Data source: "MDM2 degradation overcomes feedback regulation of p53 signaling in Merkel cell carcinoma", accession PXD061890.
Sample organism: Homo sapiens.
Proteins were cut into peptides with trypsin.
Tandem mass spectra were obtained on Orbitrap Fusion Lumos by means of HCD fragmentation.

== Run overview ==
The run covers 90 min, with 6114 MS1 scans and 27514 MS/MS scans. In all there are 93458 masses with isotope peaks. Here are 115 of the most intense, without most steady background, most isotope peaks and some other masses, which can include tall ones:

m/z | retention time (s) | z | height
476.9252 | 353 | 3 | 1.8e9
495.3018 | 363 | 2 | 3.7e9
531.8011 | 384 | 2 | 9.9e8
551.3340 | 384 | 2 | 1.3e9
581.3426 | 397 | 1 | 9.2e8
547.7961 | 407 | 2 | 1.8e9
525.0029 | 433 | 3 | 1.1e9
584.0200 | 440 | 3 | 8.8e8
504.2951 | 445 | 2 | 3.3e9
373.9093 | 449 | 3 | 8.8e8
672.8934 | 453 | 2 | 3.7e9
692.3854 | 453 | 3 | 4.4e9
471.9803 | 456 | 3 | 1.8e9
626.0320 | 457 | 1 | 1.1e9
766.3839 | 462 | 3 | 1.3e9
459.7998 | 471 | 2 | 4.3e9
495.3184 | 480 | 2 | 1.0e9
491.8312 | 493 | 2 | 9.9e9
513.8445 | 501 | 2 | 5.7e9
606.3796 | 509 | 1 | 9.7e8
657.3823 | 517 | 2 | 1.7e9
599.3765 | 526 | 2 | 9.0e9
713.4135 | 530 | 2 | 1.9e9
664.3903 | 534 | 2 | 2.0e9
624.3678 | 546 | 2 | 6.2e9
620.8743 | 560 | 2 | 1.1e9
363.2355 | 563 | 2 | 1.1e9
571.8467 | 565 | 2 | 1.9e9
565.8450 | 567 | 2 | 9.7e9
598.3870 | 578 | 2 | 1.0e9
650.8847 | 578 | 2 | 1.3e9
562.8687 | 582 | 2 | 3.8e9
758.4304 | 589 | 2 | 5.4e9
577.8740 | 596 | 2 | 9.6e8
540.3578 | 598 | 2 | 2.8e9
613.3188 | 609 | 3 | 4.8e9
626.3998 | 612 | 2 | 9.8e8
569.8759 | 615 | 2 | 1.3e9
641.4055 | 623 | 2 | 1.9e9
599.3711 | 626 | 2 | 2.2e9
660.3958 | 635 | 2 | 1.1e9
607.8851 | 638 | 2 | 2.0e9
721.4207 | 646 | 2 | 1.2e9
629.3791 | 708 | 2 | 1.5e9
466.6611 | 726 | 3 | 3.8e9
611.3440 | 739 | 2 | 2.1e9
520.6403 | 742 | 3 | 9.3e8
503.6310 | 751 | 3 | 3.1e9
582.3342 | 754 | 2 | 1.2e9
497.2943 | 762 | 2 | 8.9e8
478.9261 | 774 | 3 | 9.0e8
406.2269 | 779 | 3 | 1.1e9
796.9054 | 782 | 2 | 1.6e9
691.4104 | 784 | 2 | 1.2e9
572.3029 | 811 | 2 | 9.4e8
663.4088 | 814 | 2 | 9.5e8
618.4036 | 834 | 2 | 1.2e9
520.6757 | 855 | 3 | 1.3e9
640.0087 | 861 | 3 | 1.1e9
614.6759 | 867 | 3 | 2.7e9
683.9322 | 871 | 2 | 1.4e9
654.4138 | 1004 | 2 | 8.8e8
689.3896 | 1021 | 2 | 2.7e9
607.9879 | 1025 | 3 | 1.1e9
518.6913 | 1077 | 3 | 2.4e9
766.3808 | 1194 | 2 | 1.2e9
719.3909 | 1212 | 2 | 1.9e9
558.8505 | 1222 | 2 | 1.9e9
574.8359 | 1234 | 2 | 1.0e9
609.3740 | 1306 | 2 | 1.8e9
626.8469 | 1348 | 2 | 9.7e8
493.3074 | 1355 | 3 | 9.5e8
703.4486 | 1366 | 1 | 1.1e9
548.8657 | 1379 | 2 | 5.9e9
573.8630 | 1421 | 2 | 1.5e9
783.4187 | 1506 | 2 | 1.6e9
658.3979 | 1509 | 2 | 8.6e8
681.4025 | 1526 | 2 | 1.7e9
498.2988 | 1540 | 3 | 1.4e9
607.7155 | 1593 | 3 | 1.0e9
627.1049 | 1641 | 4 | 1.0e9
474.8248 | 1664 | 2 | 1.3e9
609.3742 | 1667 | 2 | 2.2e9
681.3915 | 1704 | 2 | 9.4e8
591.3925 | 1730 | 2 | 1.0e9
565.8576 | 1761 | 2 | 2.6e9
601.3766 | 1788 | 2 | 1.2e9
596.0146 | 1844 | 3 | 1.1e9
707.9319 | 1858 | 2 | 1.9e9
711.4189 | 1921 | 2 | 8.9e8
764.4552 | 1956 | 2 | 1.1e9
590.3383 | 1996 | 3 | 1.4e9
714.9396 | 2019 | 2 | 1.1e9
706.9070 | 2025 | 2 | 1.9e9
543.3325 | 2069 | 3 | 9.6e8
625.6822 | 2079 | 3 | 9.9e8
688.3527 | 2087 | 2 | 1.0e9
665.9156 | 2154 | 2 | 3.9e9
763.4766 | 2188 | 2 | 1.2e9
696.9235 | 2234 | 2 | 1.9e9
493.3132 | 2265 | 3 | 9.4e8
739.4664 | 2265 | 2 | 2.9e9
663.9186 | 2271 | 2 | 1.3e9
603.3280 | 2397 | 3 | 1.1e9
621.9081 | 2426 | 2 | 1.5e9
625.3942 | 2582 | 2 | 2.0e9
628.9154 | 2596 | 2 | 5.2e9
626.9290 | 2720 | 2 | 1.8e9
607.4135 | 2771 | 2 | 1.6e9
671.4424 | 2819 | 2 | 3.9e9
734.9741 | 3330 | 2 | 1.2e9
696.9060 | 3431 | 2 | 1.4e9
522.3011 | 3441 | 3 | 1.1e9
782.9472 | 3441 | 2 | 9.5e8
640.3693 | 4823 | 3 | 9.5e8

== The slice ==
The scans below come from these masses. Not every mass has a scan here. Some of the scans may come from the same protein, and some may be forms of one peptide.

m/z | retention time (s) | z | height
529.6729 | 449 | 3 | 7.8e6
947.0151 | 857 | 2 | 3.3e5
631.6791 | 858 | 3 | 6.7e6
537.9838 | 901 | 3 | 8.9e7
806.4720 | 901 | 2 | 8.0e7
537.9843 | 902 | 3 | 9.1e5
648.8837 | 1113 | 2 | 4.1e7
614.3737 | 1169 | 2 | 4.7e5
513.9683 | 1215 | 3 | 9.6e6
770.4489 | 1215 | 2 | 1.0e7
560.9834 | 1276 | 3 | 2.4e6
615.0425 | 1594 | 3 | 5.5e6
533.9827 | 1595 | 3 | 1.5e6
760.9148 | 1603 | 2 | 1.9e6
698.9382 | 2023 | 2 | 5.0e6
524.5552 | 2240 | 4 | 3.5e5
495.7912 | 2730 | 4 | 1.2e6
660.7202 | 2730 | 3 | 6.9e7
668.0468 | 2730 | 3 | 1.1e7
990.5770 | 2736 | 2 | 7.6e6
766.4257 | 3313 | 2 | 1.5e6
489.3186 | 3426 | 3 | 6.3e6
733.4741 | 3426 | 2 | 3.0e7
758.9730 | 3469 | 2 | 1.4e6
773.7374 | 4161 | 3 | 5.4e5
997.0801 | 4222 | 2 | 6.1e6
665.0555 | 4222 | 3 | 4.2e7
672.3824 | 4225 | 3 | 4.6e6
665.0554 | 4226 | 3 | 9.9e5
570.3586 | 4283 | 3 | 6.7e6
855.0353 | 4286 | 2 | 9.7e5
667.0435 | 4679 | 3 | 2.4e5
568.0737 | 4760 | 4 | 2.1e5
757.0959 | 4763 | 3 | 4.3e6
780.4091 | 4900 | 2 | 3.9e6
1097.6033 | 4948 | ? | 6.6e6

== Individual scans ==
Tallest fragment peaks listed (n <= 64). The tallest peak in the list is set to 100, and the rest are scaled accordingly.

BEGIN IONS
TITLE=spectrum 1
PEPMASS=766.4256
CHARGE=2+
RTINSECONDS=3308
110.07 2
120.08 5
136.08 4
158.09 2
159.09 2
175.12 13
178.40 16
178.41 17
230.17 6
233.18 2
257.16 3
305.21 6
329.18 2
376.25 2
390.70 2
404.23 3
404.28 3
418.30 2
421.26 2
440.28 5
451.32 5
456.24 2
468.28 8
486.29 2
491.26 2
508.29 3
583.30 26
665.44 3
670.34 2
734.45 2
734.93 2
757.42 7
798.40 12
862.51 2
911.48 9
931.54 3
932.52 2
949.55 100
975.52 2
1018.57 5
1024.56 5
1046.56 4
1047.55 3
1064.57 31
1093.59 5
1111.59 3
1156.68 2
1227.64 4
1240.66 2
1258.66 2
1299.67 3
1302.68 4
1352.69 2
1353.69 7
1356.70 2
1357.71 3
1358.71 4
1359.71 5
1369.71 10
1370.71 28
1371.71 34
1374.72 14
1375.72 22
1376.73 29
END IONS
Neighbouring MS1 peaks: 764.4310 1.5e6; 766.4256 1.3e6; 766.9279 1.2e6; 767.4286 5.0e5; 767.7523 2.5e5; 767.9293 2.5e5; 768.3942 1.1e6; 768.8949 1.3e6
What each peak is:
175.12	y(1)
421.26	y(3)
508.29	y(4)
734.45	y(6)
862.51	y(7)
949.55	y(8)
1064.57	y(9)
468.28	b(1)
583.30	b(2)
670.34	b(3)
798.40	b(4)
911.48	b(5)
1024.56	b(6)
1111.59	b(7)
1258.66	b(8)
158.09	y(1)-17
257.16	y(2)-17
404.23	y(3)-17
491.26	y(4)-17
931.54	y(8)-18
932.52	y(8)-17
1046.56	y(9)-18
1047.55	y(9)-17
1093.59	b(7)-18
1240.66	b(8)-18
440.28	a(1)
757.42	precursor-18^2+
329.18	internal SQL
120.08	F immonium
136.08	Y immonium
305.21	cleaved tag
Rank 1: (+304.21)-YN(+0.98)SQLLSFVR (99%)
Source protein: Transferrin receptor protein 1 (TFRC, P02786)

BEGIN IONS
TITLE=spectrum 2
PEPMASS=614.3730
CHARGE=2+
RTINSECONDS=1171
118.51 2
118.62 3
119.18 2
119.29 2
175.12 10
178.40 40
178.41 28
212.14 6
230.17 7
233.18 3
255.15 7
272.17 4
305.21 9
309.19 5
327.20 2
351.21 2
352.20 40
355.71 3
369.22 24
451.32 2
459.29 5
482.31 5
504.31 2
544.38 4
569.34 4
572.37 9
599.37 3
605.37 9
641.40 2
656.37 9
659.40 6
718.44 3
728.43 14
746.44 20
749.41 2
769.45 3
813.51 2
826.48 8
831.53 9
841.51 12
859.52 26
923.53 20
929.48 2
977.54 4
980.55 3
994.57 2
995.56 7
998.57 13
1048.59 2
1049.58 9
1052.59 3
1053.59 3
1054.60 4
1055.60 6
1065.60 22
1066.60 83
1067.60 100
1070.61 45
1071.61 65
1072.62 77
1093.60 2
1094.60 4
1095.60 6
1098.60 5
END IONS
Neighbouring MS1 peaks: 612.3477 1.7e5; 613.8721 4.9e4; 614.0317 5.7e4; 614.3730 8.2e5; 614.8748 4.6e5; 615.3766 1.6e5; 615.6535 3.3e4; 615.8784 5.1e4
What each peak is:
175.12	y(1)
272.17	y(2)
369.22	y(3)
482.31	y(4)
569.34	y(5)
656.37	y(6)
769.45	y(7)
826.48	y(8)
459.29	b(2)
572.37	b(3)
659.40	b(4)
746.44	b(5)
859.52	b(6)
255.15	y(2)-17
351.21	y(3)-18
352.20	y(3)-17
641.40	b(4)-18
728.43	b(5)-18
841.51	b(6)-18
544.38	a(3)
718.44	a(5)
831.53	a(6)
605.37	precursor-18^2+
305.21	cleaved tag
Rank 1: (+304.21)-PGLSSLPPR (99%)
Source protein: Ataxin-2-like protein (ATXN2L, Q8WWM7)

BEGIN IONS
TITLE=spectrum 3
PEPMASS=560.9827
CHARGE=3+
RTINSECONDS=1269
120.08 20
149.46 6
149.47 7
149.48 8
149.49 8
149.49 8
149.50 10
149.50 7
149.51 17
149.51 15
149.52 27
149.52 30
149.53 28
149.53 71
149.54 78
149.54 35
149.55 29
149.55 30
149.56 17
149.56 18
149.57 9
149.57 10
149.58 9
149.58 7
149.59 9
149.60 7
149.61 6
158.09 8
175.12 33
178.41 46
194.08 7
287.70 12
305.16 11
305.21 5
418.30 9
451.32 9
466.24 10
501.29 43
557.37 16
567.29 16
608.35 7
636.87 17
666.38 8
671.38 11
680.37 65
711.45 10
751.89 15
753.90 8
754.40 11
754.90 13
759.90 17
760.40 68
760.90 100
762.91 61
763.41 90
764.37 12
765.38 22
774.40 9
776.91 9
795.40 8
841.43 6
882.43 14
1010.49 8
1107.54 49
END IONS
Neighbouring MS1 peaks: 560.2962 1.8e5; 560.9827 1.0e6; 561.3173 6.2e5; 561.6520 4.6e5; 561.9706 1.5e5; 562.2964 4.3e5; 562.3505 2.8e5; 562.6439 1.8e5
What each peak is:
175.12	y(1)
466.24	y(4)
567.29	y(5)
680.37	y(6)
795.40	y(7)
882.43	y(8)
1010.49	y(10)
1107.54	y(11)
418.30	b(1)
287.70	b(2)^2+
501.29	b(7)^2+
608.35	b(9)^2+
636.87	b(10)^2+
158.09	y(1)-17
305.16	y(2)-17
557.37	b(2)-17
711.45	b(4)-17
671.38	b(11)-18^2+
120.08	F immonium
305.21	cleaved tag
Rank 1: (+304.21)-LRPGASDLTGSFR (99%)
Source protein: Dolichol-phosphate mannosyltransferase subunit 1 (DPM1, O60762)

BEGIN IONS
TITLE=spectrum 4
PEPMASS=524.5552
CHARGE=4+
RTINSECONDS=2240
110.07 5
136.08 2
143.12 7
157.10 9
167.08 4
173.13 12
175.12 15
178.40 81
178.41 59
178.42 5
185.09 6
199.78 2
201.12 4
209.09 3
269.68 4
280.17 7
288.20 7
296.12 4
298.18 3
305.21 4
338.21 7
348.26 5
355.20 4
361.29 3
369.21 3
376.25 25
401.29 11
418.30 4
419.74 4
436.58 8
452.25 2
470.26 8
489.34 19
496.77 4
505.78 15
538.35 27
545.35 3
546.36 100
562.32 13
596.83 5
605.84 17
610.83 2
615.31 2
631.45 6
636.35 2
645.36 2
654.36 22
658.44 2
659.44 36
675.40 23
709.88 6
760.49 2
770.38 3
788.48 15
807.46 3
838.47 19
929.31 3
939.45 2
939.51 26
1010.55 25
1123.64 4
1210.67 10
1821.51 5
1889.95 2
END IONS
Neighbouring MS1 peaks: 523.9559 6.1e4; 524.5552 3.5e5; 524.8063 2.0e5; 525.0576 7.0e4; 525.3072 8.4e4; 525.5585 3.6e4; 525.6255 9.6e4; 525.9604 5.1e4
What each peak is:
175.12	y(1)
288.20	y(2)
401.29	y(3)
538.35	y(4)
269.68	y(4)^2+
675.40	y(5)
338.21	y(5)^2+
838.47	y(6)
419.74	y(6)^2+
939.51	y(7)
470.26	y(7)^2+
1010.55	y(8)
505.78	y(8)^2+
1123.64	y(9)
562.32	y(9)^2+
1210.67	y(10)
605.84	y(10)^2+
654.36	y(11)^2+
436.58	y(11)^3+
376.25	b(1)
489.34	b(2)
546.36	b(3)
659.44	b(4)
788.48	b(5)
496.77	y(8)-18^2+
596.83	y(10)-18^2+
645.36	y(11)-18^2+
709.88	y(12)-18^2+
348.26	a(1)
631.45	a(4)
760.49	a(5)
157.10	internal PS-28
167.08	internal PS-18
173.13	internal SL-28
185.09	internal PS
201.12	internal SL
280.17	internal PSL-18
298.18	internal PSL
369.21	internal PSLA
110.07	H immonium
136.08	Y immonium
305.21	cleaved tag
Rank 1: (+304.21)-AIGIEPSLATYHHIIR (99%)
Source protein: Small ribosomal subunit protein mS39 (PTCD3, Q96EY7)

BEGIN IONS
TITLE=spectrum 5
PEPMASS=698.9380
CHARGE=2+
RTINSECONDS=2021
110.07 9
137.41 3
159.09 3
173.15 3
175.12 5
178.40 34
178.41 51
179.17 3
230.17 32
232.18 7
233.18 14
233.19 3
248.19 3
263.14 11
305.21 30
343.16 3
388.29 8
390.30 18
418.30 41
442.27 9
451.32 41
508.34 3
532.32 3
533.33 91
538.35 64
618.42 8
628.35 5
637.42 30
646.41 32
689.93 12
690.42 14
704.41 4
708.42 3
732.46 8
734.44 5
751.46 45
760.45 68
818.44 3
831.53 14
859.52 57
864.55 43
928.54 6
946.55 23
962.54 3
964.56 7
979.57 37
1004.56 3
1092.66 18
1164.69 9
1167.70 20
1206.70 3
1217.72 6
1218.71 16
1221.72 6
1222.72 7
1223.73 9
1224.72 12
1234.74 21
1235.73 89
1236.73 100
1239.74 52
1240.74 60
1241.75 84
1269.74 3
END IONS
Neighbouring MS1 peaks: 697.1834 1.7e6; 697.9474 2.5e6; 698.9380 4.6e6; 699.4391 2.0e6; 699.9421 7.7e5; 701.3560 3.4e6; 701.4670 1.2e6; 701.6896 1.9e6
What each peak is:
451.32	y(1)
538.35	y(2)
637.42	y(3)
751.46	y(4)
864.55	y(5)
979.57	y(6)
418.30	b(1)
533.33	b(2)
646.41	b(3)
760.45	b(4)
859.52	b(5)
946.55	b(6)
734.44	y(4)-17
962.54	y(6)-17
928.54	b(6)-18
390.30	a(1)
618.42	a(3)
732.46	a(4)
831.53	a(5)
689.93	precursor-18^2+
690.42	precursor-17^2+
343.16	internal DIN
305.21	cleaved tag
Rank 1: (+304.21)-LDINVSK(+304.21) (99%)
Source protein: DNA primase small subunit (PRIM1, P49642)

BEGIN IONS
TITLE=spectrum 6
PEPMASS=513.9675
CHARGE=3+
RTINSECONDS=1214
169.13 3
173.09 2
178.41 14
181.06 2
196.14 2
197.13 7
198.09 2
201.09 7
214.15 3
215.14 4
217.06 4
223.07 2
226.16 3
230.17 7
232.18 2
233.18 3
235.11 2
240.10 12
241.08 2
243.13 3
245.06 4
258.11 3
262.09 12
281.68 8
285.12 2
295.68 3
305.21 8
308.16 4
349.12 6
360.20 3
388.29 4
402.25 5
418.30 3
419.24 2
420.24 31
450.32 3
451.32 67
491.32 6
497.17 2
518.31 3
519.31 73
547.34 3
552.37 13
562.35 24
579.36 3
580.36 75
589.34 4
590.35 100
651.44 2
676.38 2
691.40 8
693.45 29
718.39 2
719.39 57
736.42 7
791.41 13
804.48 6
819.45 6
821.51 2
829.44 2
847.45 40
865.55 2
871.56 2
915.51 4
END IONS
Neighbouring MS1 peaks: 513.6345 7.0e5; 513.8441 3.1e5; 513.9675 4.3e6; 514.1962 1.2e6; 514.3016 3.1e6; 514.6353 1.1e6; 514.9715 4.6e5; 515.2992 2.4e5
What each peak is:
451.32	y(1)
226.16	y(1)^2+
580.36	y(2)
693.45	y(3)
821.51	y(4)
420.24	b(1)
519.31	b(2)
590.35	b(3)
719.39	b(4)
847.45	b(5)
281.68	y(2)-18^2+
804.48	y(4)-17
402.25	y(4)-18^2+
829.44	b(5)-18
491.32	a(2)
562.35	a(3)
691.40	a(4)
819.45	a(5)
173.09	internal AE-28
201.09	internal AE
215.14	internal LE-28
240.10	internal EQ-18
243.13	internal LE
258.11	internal EQ
305.21	cleaved tag
Rank 1: (+304.21)-DVAEQLEK(+304.21) (99%)
Source protein: Dolichol-phosphate mannosyltransferase subunit 1 (DPM1, O60762)

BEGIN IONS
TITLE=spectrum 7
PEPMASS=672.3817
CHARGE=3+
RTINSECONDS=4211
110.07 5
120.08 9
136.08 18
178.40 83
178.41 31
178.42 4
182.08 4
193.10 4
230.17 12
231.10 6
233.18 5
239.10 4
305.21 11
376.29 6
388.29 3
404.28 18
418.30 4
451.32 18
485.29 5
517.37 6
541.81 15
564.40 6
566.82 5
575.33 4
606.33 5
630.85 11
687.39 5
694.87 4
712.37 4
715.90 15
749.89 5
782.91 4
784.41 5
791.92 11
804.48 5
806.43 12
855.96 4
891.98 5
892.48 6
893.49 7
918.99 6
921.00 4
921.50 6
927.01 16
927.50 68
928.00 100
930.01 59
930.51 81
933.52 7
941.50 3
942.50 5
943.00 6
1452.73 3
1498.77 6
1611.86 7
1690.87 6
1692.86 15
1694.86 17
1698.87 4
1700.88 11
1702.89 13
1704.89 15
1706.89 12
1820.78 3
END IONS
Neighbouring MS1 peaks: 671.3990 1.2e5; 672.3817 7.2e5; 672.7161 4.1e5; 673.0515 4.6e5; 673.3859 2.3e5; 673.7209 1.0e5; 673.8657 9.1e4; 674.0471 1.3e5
What each peak is: -
Rank 1: none found

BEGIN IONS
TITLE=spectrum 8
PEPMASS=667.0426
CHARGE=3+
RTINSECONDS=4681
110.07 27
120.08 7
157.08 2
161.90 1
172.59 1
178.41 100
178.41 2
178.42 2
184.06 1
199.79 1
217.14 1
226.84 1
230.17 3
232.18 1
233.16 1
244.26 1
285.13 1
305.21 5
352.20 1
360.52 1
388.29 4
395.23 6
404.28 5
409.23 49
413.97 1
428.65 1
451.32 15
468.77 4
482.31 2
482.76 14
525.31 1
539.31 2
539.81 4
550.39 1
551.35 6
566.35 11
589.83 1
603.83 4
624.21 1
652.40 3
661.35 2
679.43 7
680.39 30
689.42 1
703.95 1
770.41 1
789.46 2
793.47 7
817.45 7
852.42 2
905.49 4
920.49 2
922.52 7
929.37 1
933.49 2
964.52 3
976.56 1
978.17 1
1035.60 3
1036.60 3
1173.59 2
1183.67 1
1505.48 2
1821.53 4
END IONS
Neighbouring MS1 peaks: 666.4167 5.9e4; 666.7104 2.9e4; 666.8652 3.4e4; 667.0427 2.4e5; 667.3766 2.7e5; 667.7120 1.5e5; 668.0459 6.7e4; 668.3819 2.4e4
What each peak is:
451.32	y(1)
566.35	y(2)
679.43	y(3)
793.47	y(4)
922.52	y(5)
1035.60	y(6)
404.28	b(1)
551.35	b(2)
680.39	b(3)
817.45	b(4)
409.23	b(4)^2+
964.52	b(5)
482.76	b(5)^2+
539.31	b(6)^2+
603.83	b(7)^2+
905.49	y(5)-17
652.40	a(3)
789.46	a(4)
285.13	internal HF
110.07	H immonium
120.08	F immonium
305.21	cleaved tag
1036.60	y(6) isotope
Rank 1: (+304.21)-VFEHFLENLDK(+304.21) (99%)
Source protein: DNA primase small subunit (PRIM1, P49642)

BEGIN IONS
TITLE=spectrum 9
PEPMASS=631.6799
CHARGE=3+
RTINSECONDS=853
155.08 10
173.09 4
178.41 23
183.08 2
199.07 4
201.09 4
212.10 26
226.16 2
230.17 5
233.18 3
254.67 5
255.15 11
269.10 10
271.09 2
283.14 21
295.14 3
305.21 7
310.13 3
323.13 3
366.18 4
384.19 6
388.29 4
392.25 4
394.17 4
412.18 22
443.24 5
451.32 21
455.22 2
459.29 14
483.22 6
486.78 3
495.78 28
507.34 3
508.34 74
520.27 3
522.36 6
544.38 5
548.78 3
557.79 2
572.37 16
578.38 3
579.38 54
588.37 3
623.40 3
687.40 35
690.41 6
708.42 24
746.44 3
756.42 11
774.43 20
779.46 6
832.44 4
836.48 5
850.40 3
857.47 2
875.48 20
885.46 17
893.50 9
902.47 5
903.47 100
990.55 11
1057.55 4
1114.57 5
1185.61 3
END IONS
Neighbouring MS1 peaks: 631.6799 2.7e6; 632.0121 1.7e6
What each peak is:
451.32	y(1)
226.16	y(1)^2+
508.34	y(2)
254.67	y(2)^2+
579.38	y(3)
708.42	y(4)
779.46	y(5)
836.48	y(6)
893.50	y(7)
990.55	y(8)
495.78	y(8)^2+
459.29	b(2)
572.37	b(3)
687.40	b(4)
774.43	b(5)
903.47	b(6)
1057.55	b(8)
1114.57	b(9)
1185.61	b(10)
690.41	y(4)-18
486.78	y(8)-18^2+
756.42	b(5)-18
885.46	b(6)-18
544.38	a(3)
746.44	a(5)
875.48	a(6)
155.08	internal PG
173.09	internal AE-28
183.08	internal AE-18
201.09	internal AE
212.10	internal PGG
283.14	internal PGGA
412.18	internal PGGAE
483.22	internal PGGAEA
305.21	cleaved tag
Rank 1: (+304.21)-PGLDSEPGGAEAGK(+304.21) (99%)
Source protein: Neurobeachin-like protein 2 (NBEAL2, Q6ZNJ1)

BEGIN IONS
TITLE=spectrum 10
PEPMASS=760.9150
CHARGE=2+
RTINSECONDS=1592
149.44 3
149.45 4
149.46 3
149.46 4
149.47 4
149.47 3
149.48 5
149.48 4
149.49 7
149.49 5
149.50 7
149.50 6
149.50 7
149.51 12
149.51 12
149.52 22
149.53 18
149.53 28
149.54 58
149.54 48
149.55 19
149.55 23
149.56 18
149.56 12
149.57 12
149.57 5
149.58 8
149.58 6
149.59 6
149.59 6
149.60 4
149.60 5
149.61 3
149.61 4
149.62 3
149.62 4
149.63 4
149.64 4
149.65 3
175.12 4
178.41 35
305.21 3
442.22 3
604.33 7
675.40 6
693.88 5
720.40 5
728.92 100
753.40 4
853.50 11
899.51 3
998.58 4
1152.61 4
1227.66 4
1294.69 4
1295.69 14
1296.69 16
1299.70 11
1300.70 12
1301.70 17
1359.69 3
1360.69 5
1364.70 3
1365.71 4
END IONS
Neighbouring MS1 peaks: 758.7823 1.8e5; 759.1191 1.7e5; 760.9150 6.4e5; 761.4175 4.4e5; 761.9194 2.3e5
What each peak is: -
Rank 1: no confident match

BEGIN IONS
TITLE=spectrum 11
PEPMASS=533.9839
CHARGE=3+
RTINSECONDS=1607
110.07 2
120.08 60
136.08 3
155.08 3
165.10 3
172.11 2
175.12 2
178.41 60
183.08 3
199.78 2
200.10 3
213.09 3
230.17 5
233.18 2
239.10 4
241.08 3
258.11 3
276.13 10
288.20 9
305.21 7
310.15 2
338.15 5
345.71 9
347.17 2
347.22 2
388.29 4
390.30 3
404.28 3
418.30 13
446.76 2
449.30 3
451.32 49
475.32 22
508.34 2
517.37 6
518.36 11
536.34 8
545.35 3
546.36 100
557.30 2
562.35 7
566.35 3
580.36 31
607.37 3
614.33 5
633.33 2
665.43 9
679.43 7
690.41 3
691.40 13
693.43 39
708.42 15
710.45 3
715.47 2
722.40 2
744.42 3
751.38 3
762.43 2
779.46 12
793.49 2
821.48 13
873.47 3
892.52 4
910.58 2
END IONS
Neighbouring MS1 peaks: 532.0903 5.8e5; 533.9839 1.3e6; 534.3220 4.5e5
What each peak is:
451.32	y(1)
580.36	y(2)
708.42	y(3)
779.46	y(4)
418.30	b(1)
475.32	b(2)
546.36	b(3)
693.43	b(4)
821.48	b(5)
892.52	b(6)
562.35	y(2)-18
690.41	y(3)-18
691.40	y(3)-17
345.71	y(3)-18^2+
762.43	y(4)-17
390.30	a(1)
518.36	a(3)
665.43	a(4)
793.49	a(5)
172.11	internal QA-28
200.10	internal QA
258.11	internal QE
276.13	internal FQ
347.17	internal AFQ
120.08	F immonium
305.21	cleaved tag
Rank 1: (+304.21)-LGAFQAQEK(+304.21) (99%)
Source protein: DNA primase small subunit (PRIM1, P49642)

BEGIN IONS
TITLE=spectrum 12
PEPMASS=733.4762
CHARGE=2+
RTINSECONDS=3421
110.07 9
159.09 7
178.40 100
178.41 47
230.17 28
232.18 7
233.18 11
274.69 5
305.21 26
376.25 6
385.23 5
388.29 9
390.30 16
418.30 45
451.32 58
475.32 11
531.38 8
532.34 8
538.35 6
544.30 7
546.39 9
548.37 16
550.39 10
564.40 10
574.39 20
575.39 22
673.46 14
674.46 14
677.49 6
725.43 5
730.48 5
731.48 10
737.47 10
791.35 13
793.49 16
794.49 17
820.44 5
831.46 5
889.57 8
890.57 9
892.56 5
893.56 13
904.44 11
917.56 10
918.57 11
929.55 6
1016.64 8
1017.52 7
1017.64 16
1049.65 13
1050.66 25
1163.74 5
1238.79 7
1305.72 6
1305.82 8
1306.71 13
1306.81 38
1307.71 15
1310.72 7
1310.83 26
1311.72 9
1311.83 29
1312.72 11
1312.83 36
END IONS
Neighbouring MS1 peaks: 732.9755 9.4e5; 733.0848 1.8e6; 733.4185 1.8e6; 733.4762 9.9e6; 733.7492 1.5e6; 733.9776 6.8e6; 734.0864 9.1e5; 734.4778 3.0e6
What each peak is:
451.32	y(1)
550.39	y(2)
793.49	y(4)
892.56	y(5)
418.30	b(1)
475.32	b(2)
574.39	b(3)
673.46	b(4)
730.48	b(5)
390.30	a(1)
546.39	a(3)
159.09	W immonium
305.21	cleaved tag
Rank 1: (+304.21)-IGVVGWVK(+304.21) (90%)
Source protein: Acylphosphatase-2 (ACYP2, P14621)

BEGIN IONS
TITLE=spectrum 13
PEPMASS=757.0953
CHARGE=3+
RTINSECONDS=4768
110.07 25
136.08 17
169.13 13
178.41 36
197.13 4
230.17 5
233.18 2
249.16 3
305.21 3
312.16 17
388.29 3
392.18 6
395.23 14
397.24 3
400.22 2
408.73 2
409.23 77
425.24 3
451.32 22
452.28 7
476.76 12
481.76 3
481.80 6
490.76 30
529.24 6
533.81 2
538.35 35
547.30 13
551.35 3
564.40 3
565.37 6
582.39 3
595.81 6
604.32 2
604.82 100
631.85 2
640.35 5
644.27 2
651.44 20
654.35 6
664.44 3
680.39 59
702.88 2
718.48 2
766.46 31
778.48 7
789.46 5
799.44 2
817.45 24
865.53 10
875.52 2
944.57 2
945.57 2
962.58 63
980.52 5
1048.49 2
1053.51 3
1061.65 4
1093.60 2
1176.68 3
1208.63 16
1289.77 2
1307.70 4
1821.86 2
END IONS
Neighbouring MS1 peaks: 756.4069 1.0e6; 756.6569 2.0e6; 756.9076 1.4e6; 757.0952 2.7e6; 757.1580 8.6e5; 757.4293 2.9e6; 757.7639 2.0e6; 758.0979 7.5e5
What each peak is:
451.32	y(1)
538.35	y(2)
651.44	y(3)
766.46	y(4)
865.53	y(5)
962.58	y(6)
481.80	y(6)^2+
1061.65	y(7)
1176.68	y(8)
1289.77	y(9)
452.28	b(1)
565.37	b(2)
680.39	b(3)
817.45	b(4)
409.23	b(4)^2+
980.52	b(5)
490.76	b(5)^2+
1093.60	b(6)
547.30	b(6)^2+
1208.63	b(7)
604.82	b(7)^2+
1307.70	b(8)
654.35	b(8)^2+
702.88	b(9)^2+
944.57	y(6)-18
799.44	b(4)-18
400.22	b(4)-18^2+
481.76	b(5)-18^2+
595.81	b(7)-18^2+
789.46	a(4)
169.13	internal VP-28
197.13	internal VP
312.16	internal DVP
392.18	internal YLD
425.24	internal LDVP
529.24	internal LDHY
110.07	H immonium
136.08	Y immonium
305.21	cleaved tag
945.57	y(6)-18 isotope
Rank 1: (+304.21)-FLDHYLDVPVDLSK(+304.21) (99%)
Source protein: Lon protease homolog, mitochondrial (LONP1, P36776)

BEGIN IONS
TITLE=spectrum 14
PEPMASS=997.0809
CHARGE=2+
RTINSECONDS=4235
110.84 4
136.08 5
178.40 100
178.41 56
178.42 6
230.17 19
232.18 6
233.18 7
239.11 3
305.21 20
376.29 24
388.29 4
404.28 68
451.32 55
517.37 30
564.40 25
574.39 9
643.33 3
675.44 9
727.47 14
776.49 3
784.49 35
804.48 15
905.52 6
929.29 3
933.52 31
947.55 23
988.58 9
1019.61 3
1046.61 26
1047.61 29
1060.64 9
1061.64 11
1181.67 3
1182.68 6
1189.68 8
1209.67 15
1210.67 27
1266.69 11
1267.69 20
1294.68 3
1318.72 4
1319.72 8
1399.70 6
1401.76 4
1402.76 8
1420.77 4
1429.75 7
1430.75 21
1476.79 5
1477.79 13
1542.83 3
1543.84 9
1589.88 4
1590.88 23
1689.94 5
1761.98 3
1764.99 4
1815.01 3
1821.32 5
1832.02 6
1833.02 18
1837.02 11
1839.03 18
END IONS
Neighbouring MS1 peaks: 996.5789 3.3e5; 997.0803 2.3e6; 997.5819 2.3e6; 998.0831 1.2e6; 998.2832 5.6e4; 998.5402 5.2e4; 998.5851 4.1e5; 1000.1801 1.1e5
What each peak is:
451.32	y(1)
564.40	y(2)
727.47	y(3)
784.49	y(4)
947.55	y(5)
1060.64	y(6)
1189.68	y(7)
1318.72	y(8)
1476.79	y(10)
1589.88	y(11)
404.28	b(1)
517.37	b(2)
574.39	b(3)
675.44	b(4)
804.48	b(5)
933.52	b(6)
1046.61	b(7)
1209.67	b(8)
1266.69	b(9)
1429.75	b(10)
1542.83	b(11)
1401.76	y(9)-18
376.29	a(1)
776.49	a(5)
905.52	a(6)
1181.67	a(8)
988.58	precursor-17^2+
136.08	Y immonium
305.21	cleaved tag
1047.61	b(7) isotope
1061.64	y(6) isotope
Rank 1: (+304.21)-VLGTEELYGYLK(+304.21) (99%)
Source protein: Casein kinase II subunit alpha' (CSNK2A2, P19784)

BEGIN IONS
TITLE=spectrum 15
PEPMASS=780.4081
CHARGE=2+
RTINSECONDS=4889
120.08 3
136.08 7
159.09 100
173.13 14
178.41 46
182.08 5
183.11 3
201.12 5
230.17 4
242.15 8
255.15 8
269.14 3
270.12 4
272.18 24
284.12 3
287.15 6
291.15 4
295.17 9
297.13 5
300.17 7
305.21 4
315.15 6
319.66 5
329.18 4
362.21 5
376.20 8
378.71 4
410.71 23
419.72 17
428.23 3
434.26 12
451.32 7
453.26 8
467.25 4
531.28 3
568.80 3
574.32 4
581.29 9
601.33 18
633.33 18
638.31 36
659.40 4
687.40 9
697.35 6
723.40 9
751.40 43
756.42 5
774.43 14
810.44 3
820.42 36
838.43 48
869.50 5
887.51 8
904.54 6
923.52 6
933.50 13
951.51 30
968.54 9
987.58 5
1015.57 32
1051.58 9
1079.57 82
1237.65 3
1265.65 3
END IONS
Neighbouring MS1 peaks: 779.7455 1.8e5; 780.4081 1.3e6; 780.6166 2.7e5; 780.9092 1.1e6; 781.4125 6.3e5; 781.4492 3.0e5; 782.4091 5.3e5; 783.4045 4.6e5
What each peak is:
182.08	y(1)
295.17	y(2)
434.26	b(1)
581.29	b(2)
638.31	b(3)
751.40	b(4)
838.43	b(5)
951.51	b(6)
1079.57	b(7)
1265.65	b(8)
574.32	b(3)-64
687.40	b(4)-64
774.43	b(5)-64
820.42	b(5)-18
887.51	b(6)-64
933.50	b(6)-18
1015.57	b(7)-64
723.40	a(4)
810.44	a(5)
923.52	a(6)
1051.58	a(7)
1237.65	a(8)
173.13	internal LS-28
183.11	internal LS-18
201.12	internal LS
242.15	internal LQ
272.18	internal WL-28
287.15	internal QW-28
300.17	internal WL
315.15	internal QW
329.18	internal SLQ
428.23	internal LQW
136.08	Y immonium
159.09	W immonium
305.21	cleaved tag
Rank 1: (+304.21)-EM(+15.99)GLSLQWLY (99%)
Source protein: Transferrin receptor protein 1 (TFRC, P02786)

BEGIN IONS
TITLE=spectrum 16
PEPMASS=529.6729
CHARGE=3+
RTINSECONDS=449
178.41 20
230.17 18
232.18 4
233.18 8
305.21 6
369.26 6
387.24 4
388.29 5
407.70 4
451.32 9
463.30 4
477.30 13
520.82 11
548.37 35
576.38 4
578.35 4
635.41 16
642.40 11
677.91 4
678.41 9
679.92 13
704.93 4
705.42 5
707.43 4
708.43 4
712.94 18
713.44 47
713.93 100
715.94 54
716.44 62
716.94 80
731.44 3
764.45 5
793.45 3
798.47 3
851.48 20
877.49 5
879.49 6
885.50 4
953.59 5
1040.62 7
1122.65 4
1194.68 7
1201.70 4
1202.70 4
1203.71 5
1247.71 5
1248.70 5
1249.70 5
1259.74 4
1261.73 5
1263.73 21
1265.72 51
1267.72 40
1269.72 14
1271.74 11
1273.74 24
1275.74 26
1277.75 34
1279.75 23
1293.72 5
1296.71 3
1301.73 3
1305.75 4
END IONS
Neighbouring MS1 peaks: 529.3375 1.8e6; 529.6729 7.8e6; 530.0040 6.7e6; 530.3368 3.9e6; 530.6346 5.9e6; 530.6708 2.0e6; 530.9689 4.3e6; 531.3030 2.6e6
What each peak is:
451.32	y(1)
548.37	y(2)
369.26	b(1)^2+
305.21	cleaved tag
Rank 1: (+304.21)-K(+304.21)SSAGPK(+304.21) (80%); or something unlisted (20%)
Source protein: Apoptosis inhibitor 5 (API5, Q9BZZ5), if the peptide is right

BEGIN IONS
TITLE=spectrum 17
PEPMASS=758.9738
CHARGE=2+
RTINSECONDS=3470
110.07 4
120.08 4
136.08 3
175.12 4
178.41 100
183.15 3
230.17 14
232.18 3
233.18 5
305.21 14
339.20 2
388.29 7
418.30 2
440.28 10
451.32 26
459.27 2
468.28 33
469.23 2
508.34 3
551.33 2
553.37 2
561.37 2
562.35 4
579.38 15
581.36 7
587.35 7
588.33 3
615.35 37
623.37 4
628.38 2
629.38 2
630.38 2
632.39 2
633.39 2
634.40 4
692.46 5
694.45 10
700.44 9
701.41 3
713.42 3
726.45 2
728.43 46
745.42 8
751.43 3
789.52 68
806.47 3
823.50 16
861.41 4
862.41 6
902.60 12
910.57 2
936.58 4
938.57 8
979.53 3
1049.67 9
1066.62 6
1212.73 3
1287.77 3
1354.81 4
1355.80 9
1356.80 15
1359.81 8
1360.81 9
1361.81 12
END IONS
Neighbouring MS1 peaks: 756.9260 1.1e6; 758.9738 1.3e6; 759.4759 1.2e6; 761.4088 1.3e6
What each peak is:
451.32	y(1)
579.38	y(2)
692.46	y(3)
789.52	y(4)
902.60	y(5)
1049.67	y(6)
468.28	b(1)
615.35	b(2)
728.43	b(3)
938.57	b(5)
1066.62	b(6)
561.37	y(2)-18
562.35	y(2)-17
440.28	a(1)
587.35	a(2)
700.44	a(3)
910.57	a(5)
339.20	internal PLQ
120.08	F immonium
136.08	Y immonium
305.21	cleaved tag
Rank 1: (+304.21)-YFLPLQK(+304.21) (99%)
Source protein: Protein DOP1B (DOP1B, Q9Y3R5)

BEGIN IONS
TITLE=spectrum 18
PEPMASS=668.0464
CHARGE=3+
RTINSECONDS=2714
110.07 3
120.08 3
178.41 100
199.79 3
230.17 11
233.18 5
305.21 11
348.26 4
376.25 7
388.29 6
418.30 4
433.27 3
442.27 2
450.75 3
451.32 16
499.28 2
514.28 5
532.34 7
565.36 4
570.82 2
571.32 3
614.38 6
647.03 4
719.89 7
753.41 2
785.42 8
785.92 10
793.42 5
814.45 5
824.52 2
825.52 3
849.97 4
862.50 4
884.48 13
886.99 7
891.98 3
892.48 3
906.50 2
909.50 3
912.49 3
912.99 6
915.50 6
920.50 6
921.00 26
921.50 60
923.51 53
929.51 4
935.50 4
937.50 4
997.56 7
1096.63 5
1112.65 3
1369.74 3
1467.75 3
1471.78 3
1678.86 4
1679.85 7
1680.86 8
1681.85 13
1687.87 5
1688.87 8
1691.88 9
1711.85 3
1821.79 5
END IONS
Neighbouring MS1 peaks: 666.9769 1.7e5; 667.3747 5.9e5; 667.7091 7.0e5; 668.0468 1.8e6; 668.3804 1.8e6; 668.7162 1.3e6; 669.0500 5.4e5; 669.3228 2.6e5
What each peak is:
451.32	y(1)
565.36	y(2)
884.48	y(5)
997.56	y(6)
499.28	y(6)^2+
1096.63	y(7)
1369.74	y(9)
376.25	b(1)
433.27	b(2)
532.34	b(3)
793.42	b(5)
906.50	b(6)
348.26	a(1)
305.21	cleaved tag
Rank 1: (+304.21)-AGVTC(+57.02)IVLPAENK(+304.21) and a sodium ion in place of a proton (+21.982 Da), position not fixed by the fragments (40%); or something unlisted (60%)
Source protein: Lon protease homolog, mitochondrial (LONP1, P36776), if the peptide is right

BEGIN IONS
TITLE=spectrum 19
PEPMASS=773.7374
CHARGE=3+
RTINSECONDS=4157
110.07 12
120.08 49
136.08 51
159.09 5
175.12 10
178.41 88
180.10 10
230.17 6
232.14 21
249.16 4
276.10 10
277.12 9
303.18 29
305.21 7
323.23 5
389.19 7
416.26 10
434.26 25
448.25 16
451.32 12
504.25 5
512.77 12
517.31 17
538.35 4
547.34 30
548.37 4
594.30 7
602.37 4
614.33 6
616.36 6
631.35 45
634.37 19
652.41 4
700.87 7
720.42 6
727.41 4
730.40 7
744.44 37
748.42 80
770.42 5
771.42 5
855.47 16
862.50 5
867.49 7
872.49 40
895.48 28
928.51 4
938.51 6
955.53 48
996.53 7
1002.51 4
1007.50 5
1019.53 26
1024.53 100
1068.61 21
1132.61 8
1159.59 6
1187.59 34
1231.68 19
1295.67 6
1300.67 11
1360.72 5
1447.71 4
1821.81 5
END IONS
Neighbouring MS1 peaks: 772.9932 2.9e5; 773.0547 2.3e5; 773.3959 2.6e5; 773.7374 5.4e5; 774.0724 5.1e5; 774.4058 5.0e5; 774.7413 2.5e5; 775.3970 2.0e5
What each peak is:
175.12	y(1)
232.14	y(2)
303.18	y(3)
416.26	y(4)
517.31	y(5)
631.35	y(6)
744.44	y(7)
872.49	y(8)
1019.53	y(9)
1132.61	y(10)
1295.67	y(11)
434.26	b(1)
547.34	b(2)
634.37	b(3)
748.42	b(4)
895.48	b(5)
1024.53	b(6)
1187.59	b(7)
1300.67	b(8)
1447.71	b(9)
614.33	y(6)-17
727.41	y(7)-17
855.47	y(8)-17
955.53	y(9)-64
1002.51	y(9)-17
1068.61	y(10)-64
1231.68	y(11)-64
1360.72	y(12)-64
616.36	b(3)-18
730.40	b(4)-18
1007.50	b(6)-17
720.42	a(4)
867.49	a(5)
996.53	a(6)
1159.59	a(7)
276.10	internal M(+15.99)Q
277.12	internal FE
389.19	internal LM(+15.99)Q
120.08	F immonium
136.08	Y immonium
305.21	cleaved tag
Rank 1: (+304.21)-EISNFEYLM(+15.99)QLNTIAGR (99%)
Source protein: Neurobeachin-like protein 2 (NBEAL2, Q6ZNJ1)

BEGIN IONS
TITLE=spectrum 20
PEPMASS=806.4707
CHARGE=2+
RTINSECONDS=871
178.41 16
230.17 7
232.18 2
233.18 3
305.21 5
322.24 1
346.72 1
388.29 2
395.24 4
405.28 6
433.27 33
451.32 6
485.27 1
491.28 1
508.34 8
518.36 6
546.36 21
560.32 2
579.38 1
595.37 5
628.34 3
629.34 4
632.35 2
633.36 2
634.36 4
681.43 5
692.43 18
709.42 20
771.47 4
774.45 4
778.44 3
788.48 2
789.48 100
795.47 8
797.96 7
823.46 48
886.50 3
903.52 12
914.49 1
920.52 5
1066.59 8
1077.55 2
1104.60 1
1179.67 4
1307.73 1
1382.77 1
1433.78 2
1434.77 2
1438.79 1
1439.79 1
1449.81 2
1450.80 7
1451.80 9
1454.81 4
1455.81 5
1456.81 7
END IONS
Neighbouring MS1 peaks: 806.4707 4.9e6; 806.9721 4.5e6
What each peak is:
451.32	y(1)
508.34	y(2)
595.37	y(3)
692.43	y(4)
346.72	y(4)^2+
789.48	y(5)
395.24	y(5)^2+
903.52	y(6)
1066.59	y(7)
1179.67	y(8)
433.27	b(1)
546.36	b(2)
709.42	b(3)
823.46	b(4)
920.52	b(5)
1104.60	b(7)
771.47	y(5)-18
886.50	y(6)-17
405.28	a(1)
518.36	a(2)
681.43	a(3)
795.47	a(4)
797.96	precursor-17^2+
305.21	cleaved tag
Rank 1: (+304.21)-QIYNPPSGK(+304.21) (99%)
Source protein: Apoptosis inhibitor 5 (API5, Q9BZZ5)

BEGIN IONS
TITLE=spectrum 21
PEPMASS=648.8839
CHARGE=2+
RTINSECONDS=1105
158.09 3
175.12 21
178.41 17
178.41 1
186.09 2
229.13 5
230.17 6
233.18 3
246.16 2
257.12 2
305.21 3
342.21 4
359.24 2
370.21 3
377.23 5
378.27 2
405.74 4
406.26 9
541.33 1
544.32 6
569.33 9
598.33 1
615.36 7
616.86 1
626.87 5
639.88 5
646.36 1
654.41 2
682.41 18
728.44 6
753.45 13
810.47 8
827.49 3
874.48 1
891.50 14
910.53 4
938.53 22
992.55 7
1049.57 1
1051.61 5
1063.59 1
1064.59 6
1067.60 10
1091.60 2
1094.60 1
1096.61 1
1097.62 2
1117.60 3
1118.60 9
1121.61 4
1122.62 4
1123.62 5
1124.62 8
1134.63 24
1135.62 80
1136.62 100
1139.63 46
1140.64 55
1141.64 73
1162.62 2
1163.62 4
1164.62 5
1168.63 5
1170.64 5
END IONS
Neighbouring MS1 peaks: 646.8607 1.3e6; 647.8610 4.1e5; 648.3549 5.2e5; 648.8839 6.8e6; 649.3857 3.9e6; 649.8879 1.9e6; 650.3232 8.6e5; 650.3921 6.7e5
What each peak is:
175.12	y(1)
246.16	y(2)
359.24	y(3)
544.32	y(5)
615.36	y(6)
728.44	y(7)
891.50	y(8)
406.26	b(1)
569.33	b(2)
682.41	b(3)
753.45	b(4)
810.47	b(5)
938.53	b(6)
1051.61	b(7)
158.09	y(1)-17
229.13	y(2)-17
342.21	y(3)-17
598.33	y(6)-17
874.48	y(8)-17
378.27	a(1)
541.33	a(2)
654.41	a(3)
910.53	a(6)
639.88	precursor-18^2+
257.12	internal AGQ
370.21	internal LAGQ
305.21	cleaved tag
Rank 1: (+304.21)-TYLAGQIAR (99%)
Source protein: 28S rRNA (uridine-N(3))-methyltransferase (SPOUT1, Q5T280)

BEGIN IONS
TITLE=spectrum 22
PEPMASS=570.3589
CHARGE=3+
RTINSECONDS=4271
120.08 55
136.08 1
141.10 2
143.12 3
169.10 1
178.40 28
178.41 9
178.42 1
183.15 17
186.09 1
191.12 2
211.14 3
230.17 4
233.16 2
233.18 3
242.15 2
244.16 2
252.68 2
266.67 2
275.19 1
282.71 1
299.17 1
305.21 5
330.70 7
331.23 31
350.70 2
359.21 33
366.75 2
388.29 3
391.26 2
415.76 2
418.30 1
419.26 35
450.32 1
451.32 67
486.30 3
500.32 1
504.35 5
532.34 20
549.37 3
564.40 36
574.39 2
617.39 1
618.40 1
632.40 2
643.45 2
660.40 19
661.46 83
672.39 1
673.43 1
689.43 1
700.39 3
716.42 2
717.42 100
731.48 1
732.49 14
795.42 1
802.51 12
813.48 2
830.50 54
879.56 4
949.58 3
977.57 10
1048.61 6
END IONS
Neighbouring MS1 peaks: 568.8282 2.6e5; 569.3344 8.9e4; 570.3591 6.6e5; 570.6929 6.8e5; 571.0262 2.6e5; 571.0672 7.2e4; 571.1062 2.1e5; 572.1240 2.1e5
What each peak is:
451.32	y(1)
564.40	y(2)
282.71	y(2)^2+
661.46	y(3)
331.23	y(3)^2+
732.49	y(4)
366.75	y(4)^2+
879.56	y(5)
419.26	b(1)
532.34	b(2)
660.40	b(3)
717.42	b(4)
830.50	b(5)
977.57	b(6)
1048.61	b(7)
643.45	y(3)-18
700.39	b(4)-17
813.48	b(5)-17
391.26	a(1)
504.35	a(2)
632.40	a(3)
689.43	a(4)
802.51	a(5)
949.58	a(6)
141.10	internal AP-28
169.10	internal AP
183.15	internal PL-28
186.09	internal QG
211.14	internal PL
242.15	internal IQ
299.17	internal IQG
120.08	F immonium
305.21	cleaved tag
Rank 1: (+304.21)-NIQGLFAPLK(+304.21) (99%)
Source protein: Proteasome maturation protein (POMP, Q9Y244)

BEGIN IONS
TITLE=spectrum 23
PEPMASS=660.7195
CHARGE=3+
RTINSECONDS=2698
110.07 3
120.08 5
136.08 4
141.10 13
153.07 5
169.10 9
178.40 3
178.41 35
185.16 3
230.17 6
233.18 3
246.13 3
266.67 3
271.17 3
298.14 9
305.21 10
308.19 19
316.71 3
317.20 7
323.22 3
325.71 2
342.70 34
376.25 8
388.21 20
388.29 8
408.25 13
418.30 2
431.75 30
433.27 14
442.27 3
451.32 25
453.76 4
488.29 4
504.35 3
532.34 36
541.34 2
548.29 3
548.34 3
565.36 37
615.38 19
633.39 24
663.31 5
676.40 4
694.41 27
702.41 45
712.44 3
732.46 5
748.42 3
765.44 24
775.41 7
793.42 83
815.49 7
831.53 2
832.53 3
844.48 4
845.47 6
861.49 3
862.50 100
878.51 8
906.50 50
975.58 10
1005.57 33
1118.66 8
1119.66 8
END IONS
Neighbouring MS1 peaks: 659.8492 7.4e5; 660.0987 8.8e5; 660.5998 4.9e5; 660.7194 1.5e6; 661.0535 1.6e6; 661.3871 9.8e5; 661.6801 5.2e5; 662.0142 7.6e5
What each peak is:
451.32	y(1)
565.36	y(2)
694.41	y(3)
765.44	y(4)
862.50	y(5)
431.75	y(5)^2+
975.58	y(6)
488.29	y(6)^2+
376.25	b(1)
433.27	b(2)
532.34	b(3)
633.39	b(4)
793.42	b(5)
906.50	b(6)
1005.57	b(7)
1118.66	b(8)
548.34	y(2)-17
676.40	y(3)-18
748.42	y(4)-17
844.48	y(5)-18
845.47	y(5)-17
615.38	b(4)-18
775.41	b(5)-18
504.35	a(3)
878.51	a(6)
141.10	internal PA-28
169.10	internal PA
298.14	internal PAE
305.21	cleaved tag
1119.66	b(8) isotope
Rank 1: (+304.21)-AGVTC(+57.02)IVLPAENK(+304.21) (99%)
Source protein: Lon protease homolog, mitochondrial (LONP1, P36776)

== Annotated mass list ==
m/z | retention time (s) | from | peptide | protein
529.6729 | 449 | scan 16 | (+304.21)-K(+304.21)SSAGPK(+304.21) (uncertain) | API5, if the peptide is right
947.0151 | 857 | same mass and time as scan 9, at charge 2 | (+304.21)-PGLDSEPGGAEAGK(+304.21) | NBEAL2
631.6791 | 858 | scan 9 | (+304.21)-PGLDSEPGGAEAGK(+304.21) | NBEAL2
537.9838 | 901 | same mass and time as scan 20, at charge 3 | (+304.21)-QIYNPPSGK(+304.21) | API5
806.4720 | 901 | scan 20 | (+304.21)-QIYNPPSGK(+304.21) | API5
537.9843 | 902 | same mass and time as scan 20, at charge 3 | (+304.21)-QIYNPPSGK(+304.21) | API5
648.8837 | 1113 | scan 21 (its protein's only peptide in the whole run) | (+304.21)-TYLAGQIAR | SPOUT1 (rests on one peptide)
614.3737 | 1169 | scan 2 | (+304.21)-PGLSSLPPR | ATXN2L
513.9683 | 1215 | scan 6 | (+304.21)-DVAEQLEK(+304.21) | DPM1
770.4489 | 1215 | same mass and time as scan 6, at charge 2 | (+304.21)-DVAEQLEK(+304.21) | DPM1
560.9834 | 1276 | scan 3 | (+304.21)-LRPGASDLTGSFR | DPM1
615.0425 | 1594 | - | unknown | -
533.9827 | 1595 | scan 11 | (+304.21)-LGAFQAQEK(+304.21) | PRIM1
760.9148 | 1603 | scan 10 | unknown | -
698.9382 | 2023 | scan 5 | (+304.21)-LDINVSK(+304.21) | PRIM1
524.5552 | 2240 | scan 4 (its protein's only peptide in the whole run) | (+304.21)-AIGIEPSLATYHHIIR | PTCD3 (rests on one peptide)
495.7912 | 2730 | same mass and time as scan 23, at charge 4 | (+304.21)-AGVTC(+57.02)IVLPAENK(+304.21) | LONP1
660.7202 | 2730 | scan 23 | (+304.21)-AGVTC(+57.02)IVLPAENK(+304.21) | LONP1
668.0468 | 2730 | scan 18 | (+304.21)-AGVTC(+57.02)IVLPAENK(+304.21) and a sodium ion in place of a proton (+21.982 Da), position not fixed by the fragments (only a guess) | LONP1, if the peptide is right
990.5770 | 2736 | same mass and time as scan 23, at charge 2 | (+304.21)-AGVTC(+57.02)IVLPAENK(+304.21) | LONP1
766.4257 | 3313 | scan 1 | (+304.21)-YN(+0.98)SQLLSFVR | TFRC
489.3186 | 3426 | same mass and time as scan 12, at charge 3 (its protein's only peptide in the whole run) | (+304.21)-IGVVGWVK(+304.21) | ACYP2 (rests on one peptide)
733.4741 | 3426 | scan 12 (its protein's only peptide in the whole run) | (+304.21)-IGVVGWVK(+304.21) | ACYP2 (rests on one peptide)
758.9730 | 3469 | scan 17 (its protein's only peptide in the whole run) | (+304.21)-YFLPLQK(+304.21) | DOP1B (rests on one peptide)
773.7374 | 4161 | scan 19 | (+304.21)-EISNFEYLM(+15.99)QLNTIAGR | NBEAL2
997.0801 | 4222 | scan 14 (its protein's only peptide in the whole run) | (+304.21)-VLGTEELYGYLK(+304.21) | CSNK2A2 (rests on one peptide)
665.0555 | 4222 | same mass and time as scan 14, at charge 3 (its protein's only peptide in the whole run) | (+304.21)-VLGTEELYGYLK(+304.21) | CSNK2A2 (rests on one peptide)
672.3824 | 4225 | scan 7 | unknown | -
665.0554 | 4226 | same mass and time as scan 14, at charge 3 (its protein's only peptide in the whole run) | (+304.21)-VLGTEELYGYLK(+304.21) | CSNK2A2 (rests on one peptide)
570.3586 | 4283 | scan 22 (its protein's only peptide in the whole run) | (+304.21)-NIQGLFAPLK(+304.21) | POMP (rests on one peptide)
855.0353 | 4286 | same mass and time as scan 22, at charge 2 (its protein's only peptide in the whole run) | (+304.21)-NIQGLFAPLK(+304.21) | POMP (rests on one peptide)
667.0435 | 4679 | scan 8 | (+304.21)-VFEHFLENLDK(+304.21) | PRIM1
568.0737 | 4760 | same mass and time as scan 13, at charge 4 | (+304.21)-FLDHYLDVPVDLSK(+304.21) | LONP1
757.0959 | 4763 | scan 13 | (+304.21)-FLDHYLDVPVDLSK(+304.21) | LONP1
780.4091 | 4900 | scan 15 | (+304.21)-EM(+15.99)GLSLQWLY | TFRC
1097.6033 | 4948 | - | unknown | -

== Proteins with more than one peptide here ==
- Scans 1 and 15: 2 peptides of Transferrin receptor protein 1 (TFRC, P02786). These scans cover residues 614-623 and 634-643 of its 760 residues.
- Scans 3 and 6: 2 peptides of Dolichol-phosphate mannosyltransferase subunit 1 (DPM1, O60762). These scans cover residues 73-80 and 176-188 of its 260 residues.
- Scans 5, 8 and 11: 3 peptides of DNA primase small subunit (PRIM1, P49642). These scans cover residues 96-104, 305-311 and 394-404 of its 420 residues.
- Scans 9 and 19: 2 peptides of Neurobeachin-like protein 2 (NBEAL2, Q6ZNJ1). These scans cover residues 541-554 and 2072-2088 of its 2754 residues.
- Scans 13 and 23: 2 peptides of Lon protease homolog, mitochondrial (LONP1, P36776). These scans cover residues 619-632 and 905-917 of its 959 residues. Scan 18 may belong here too.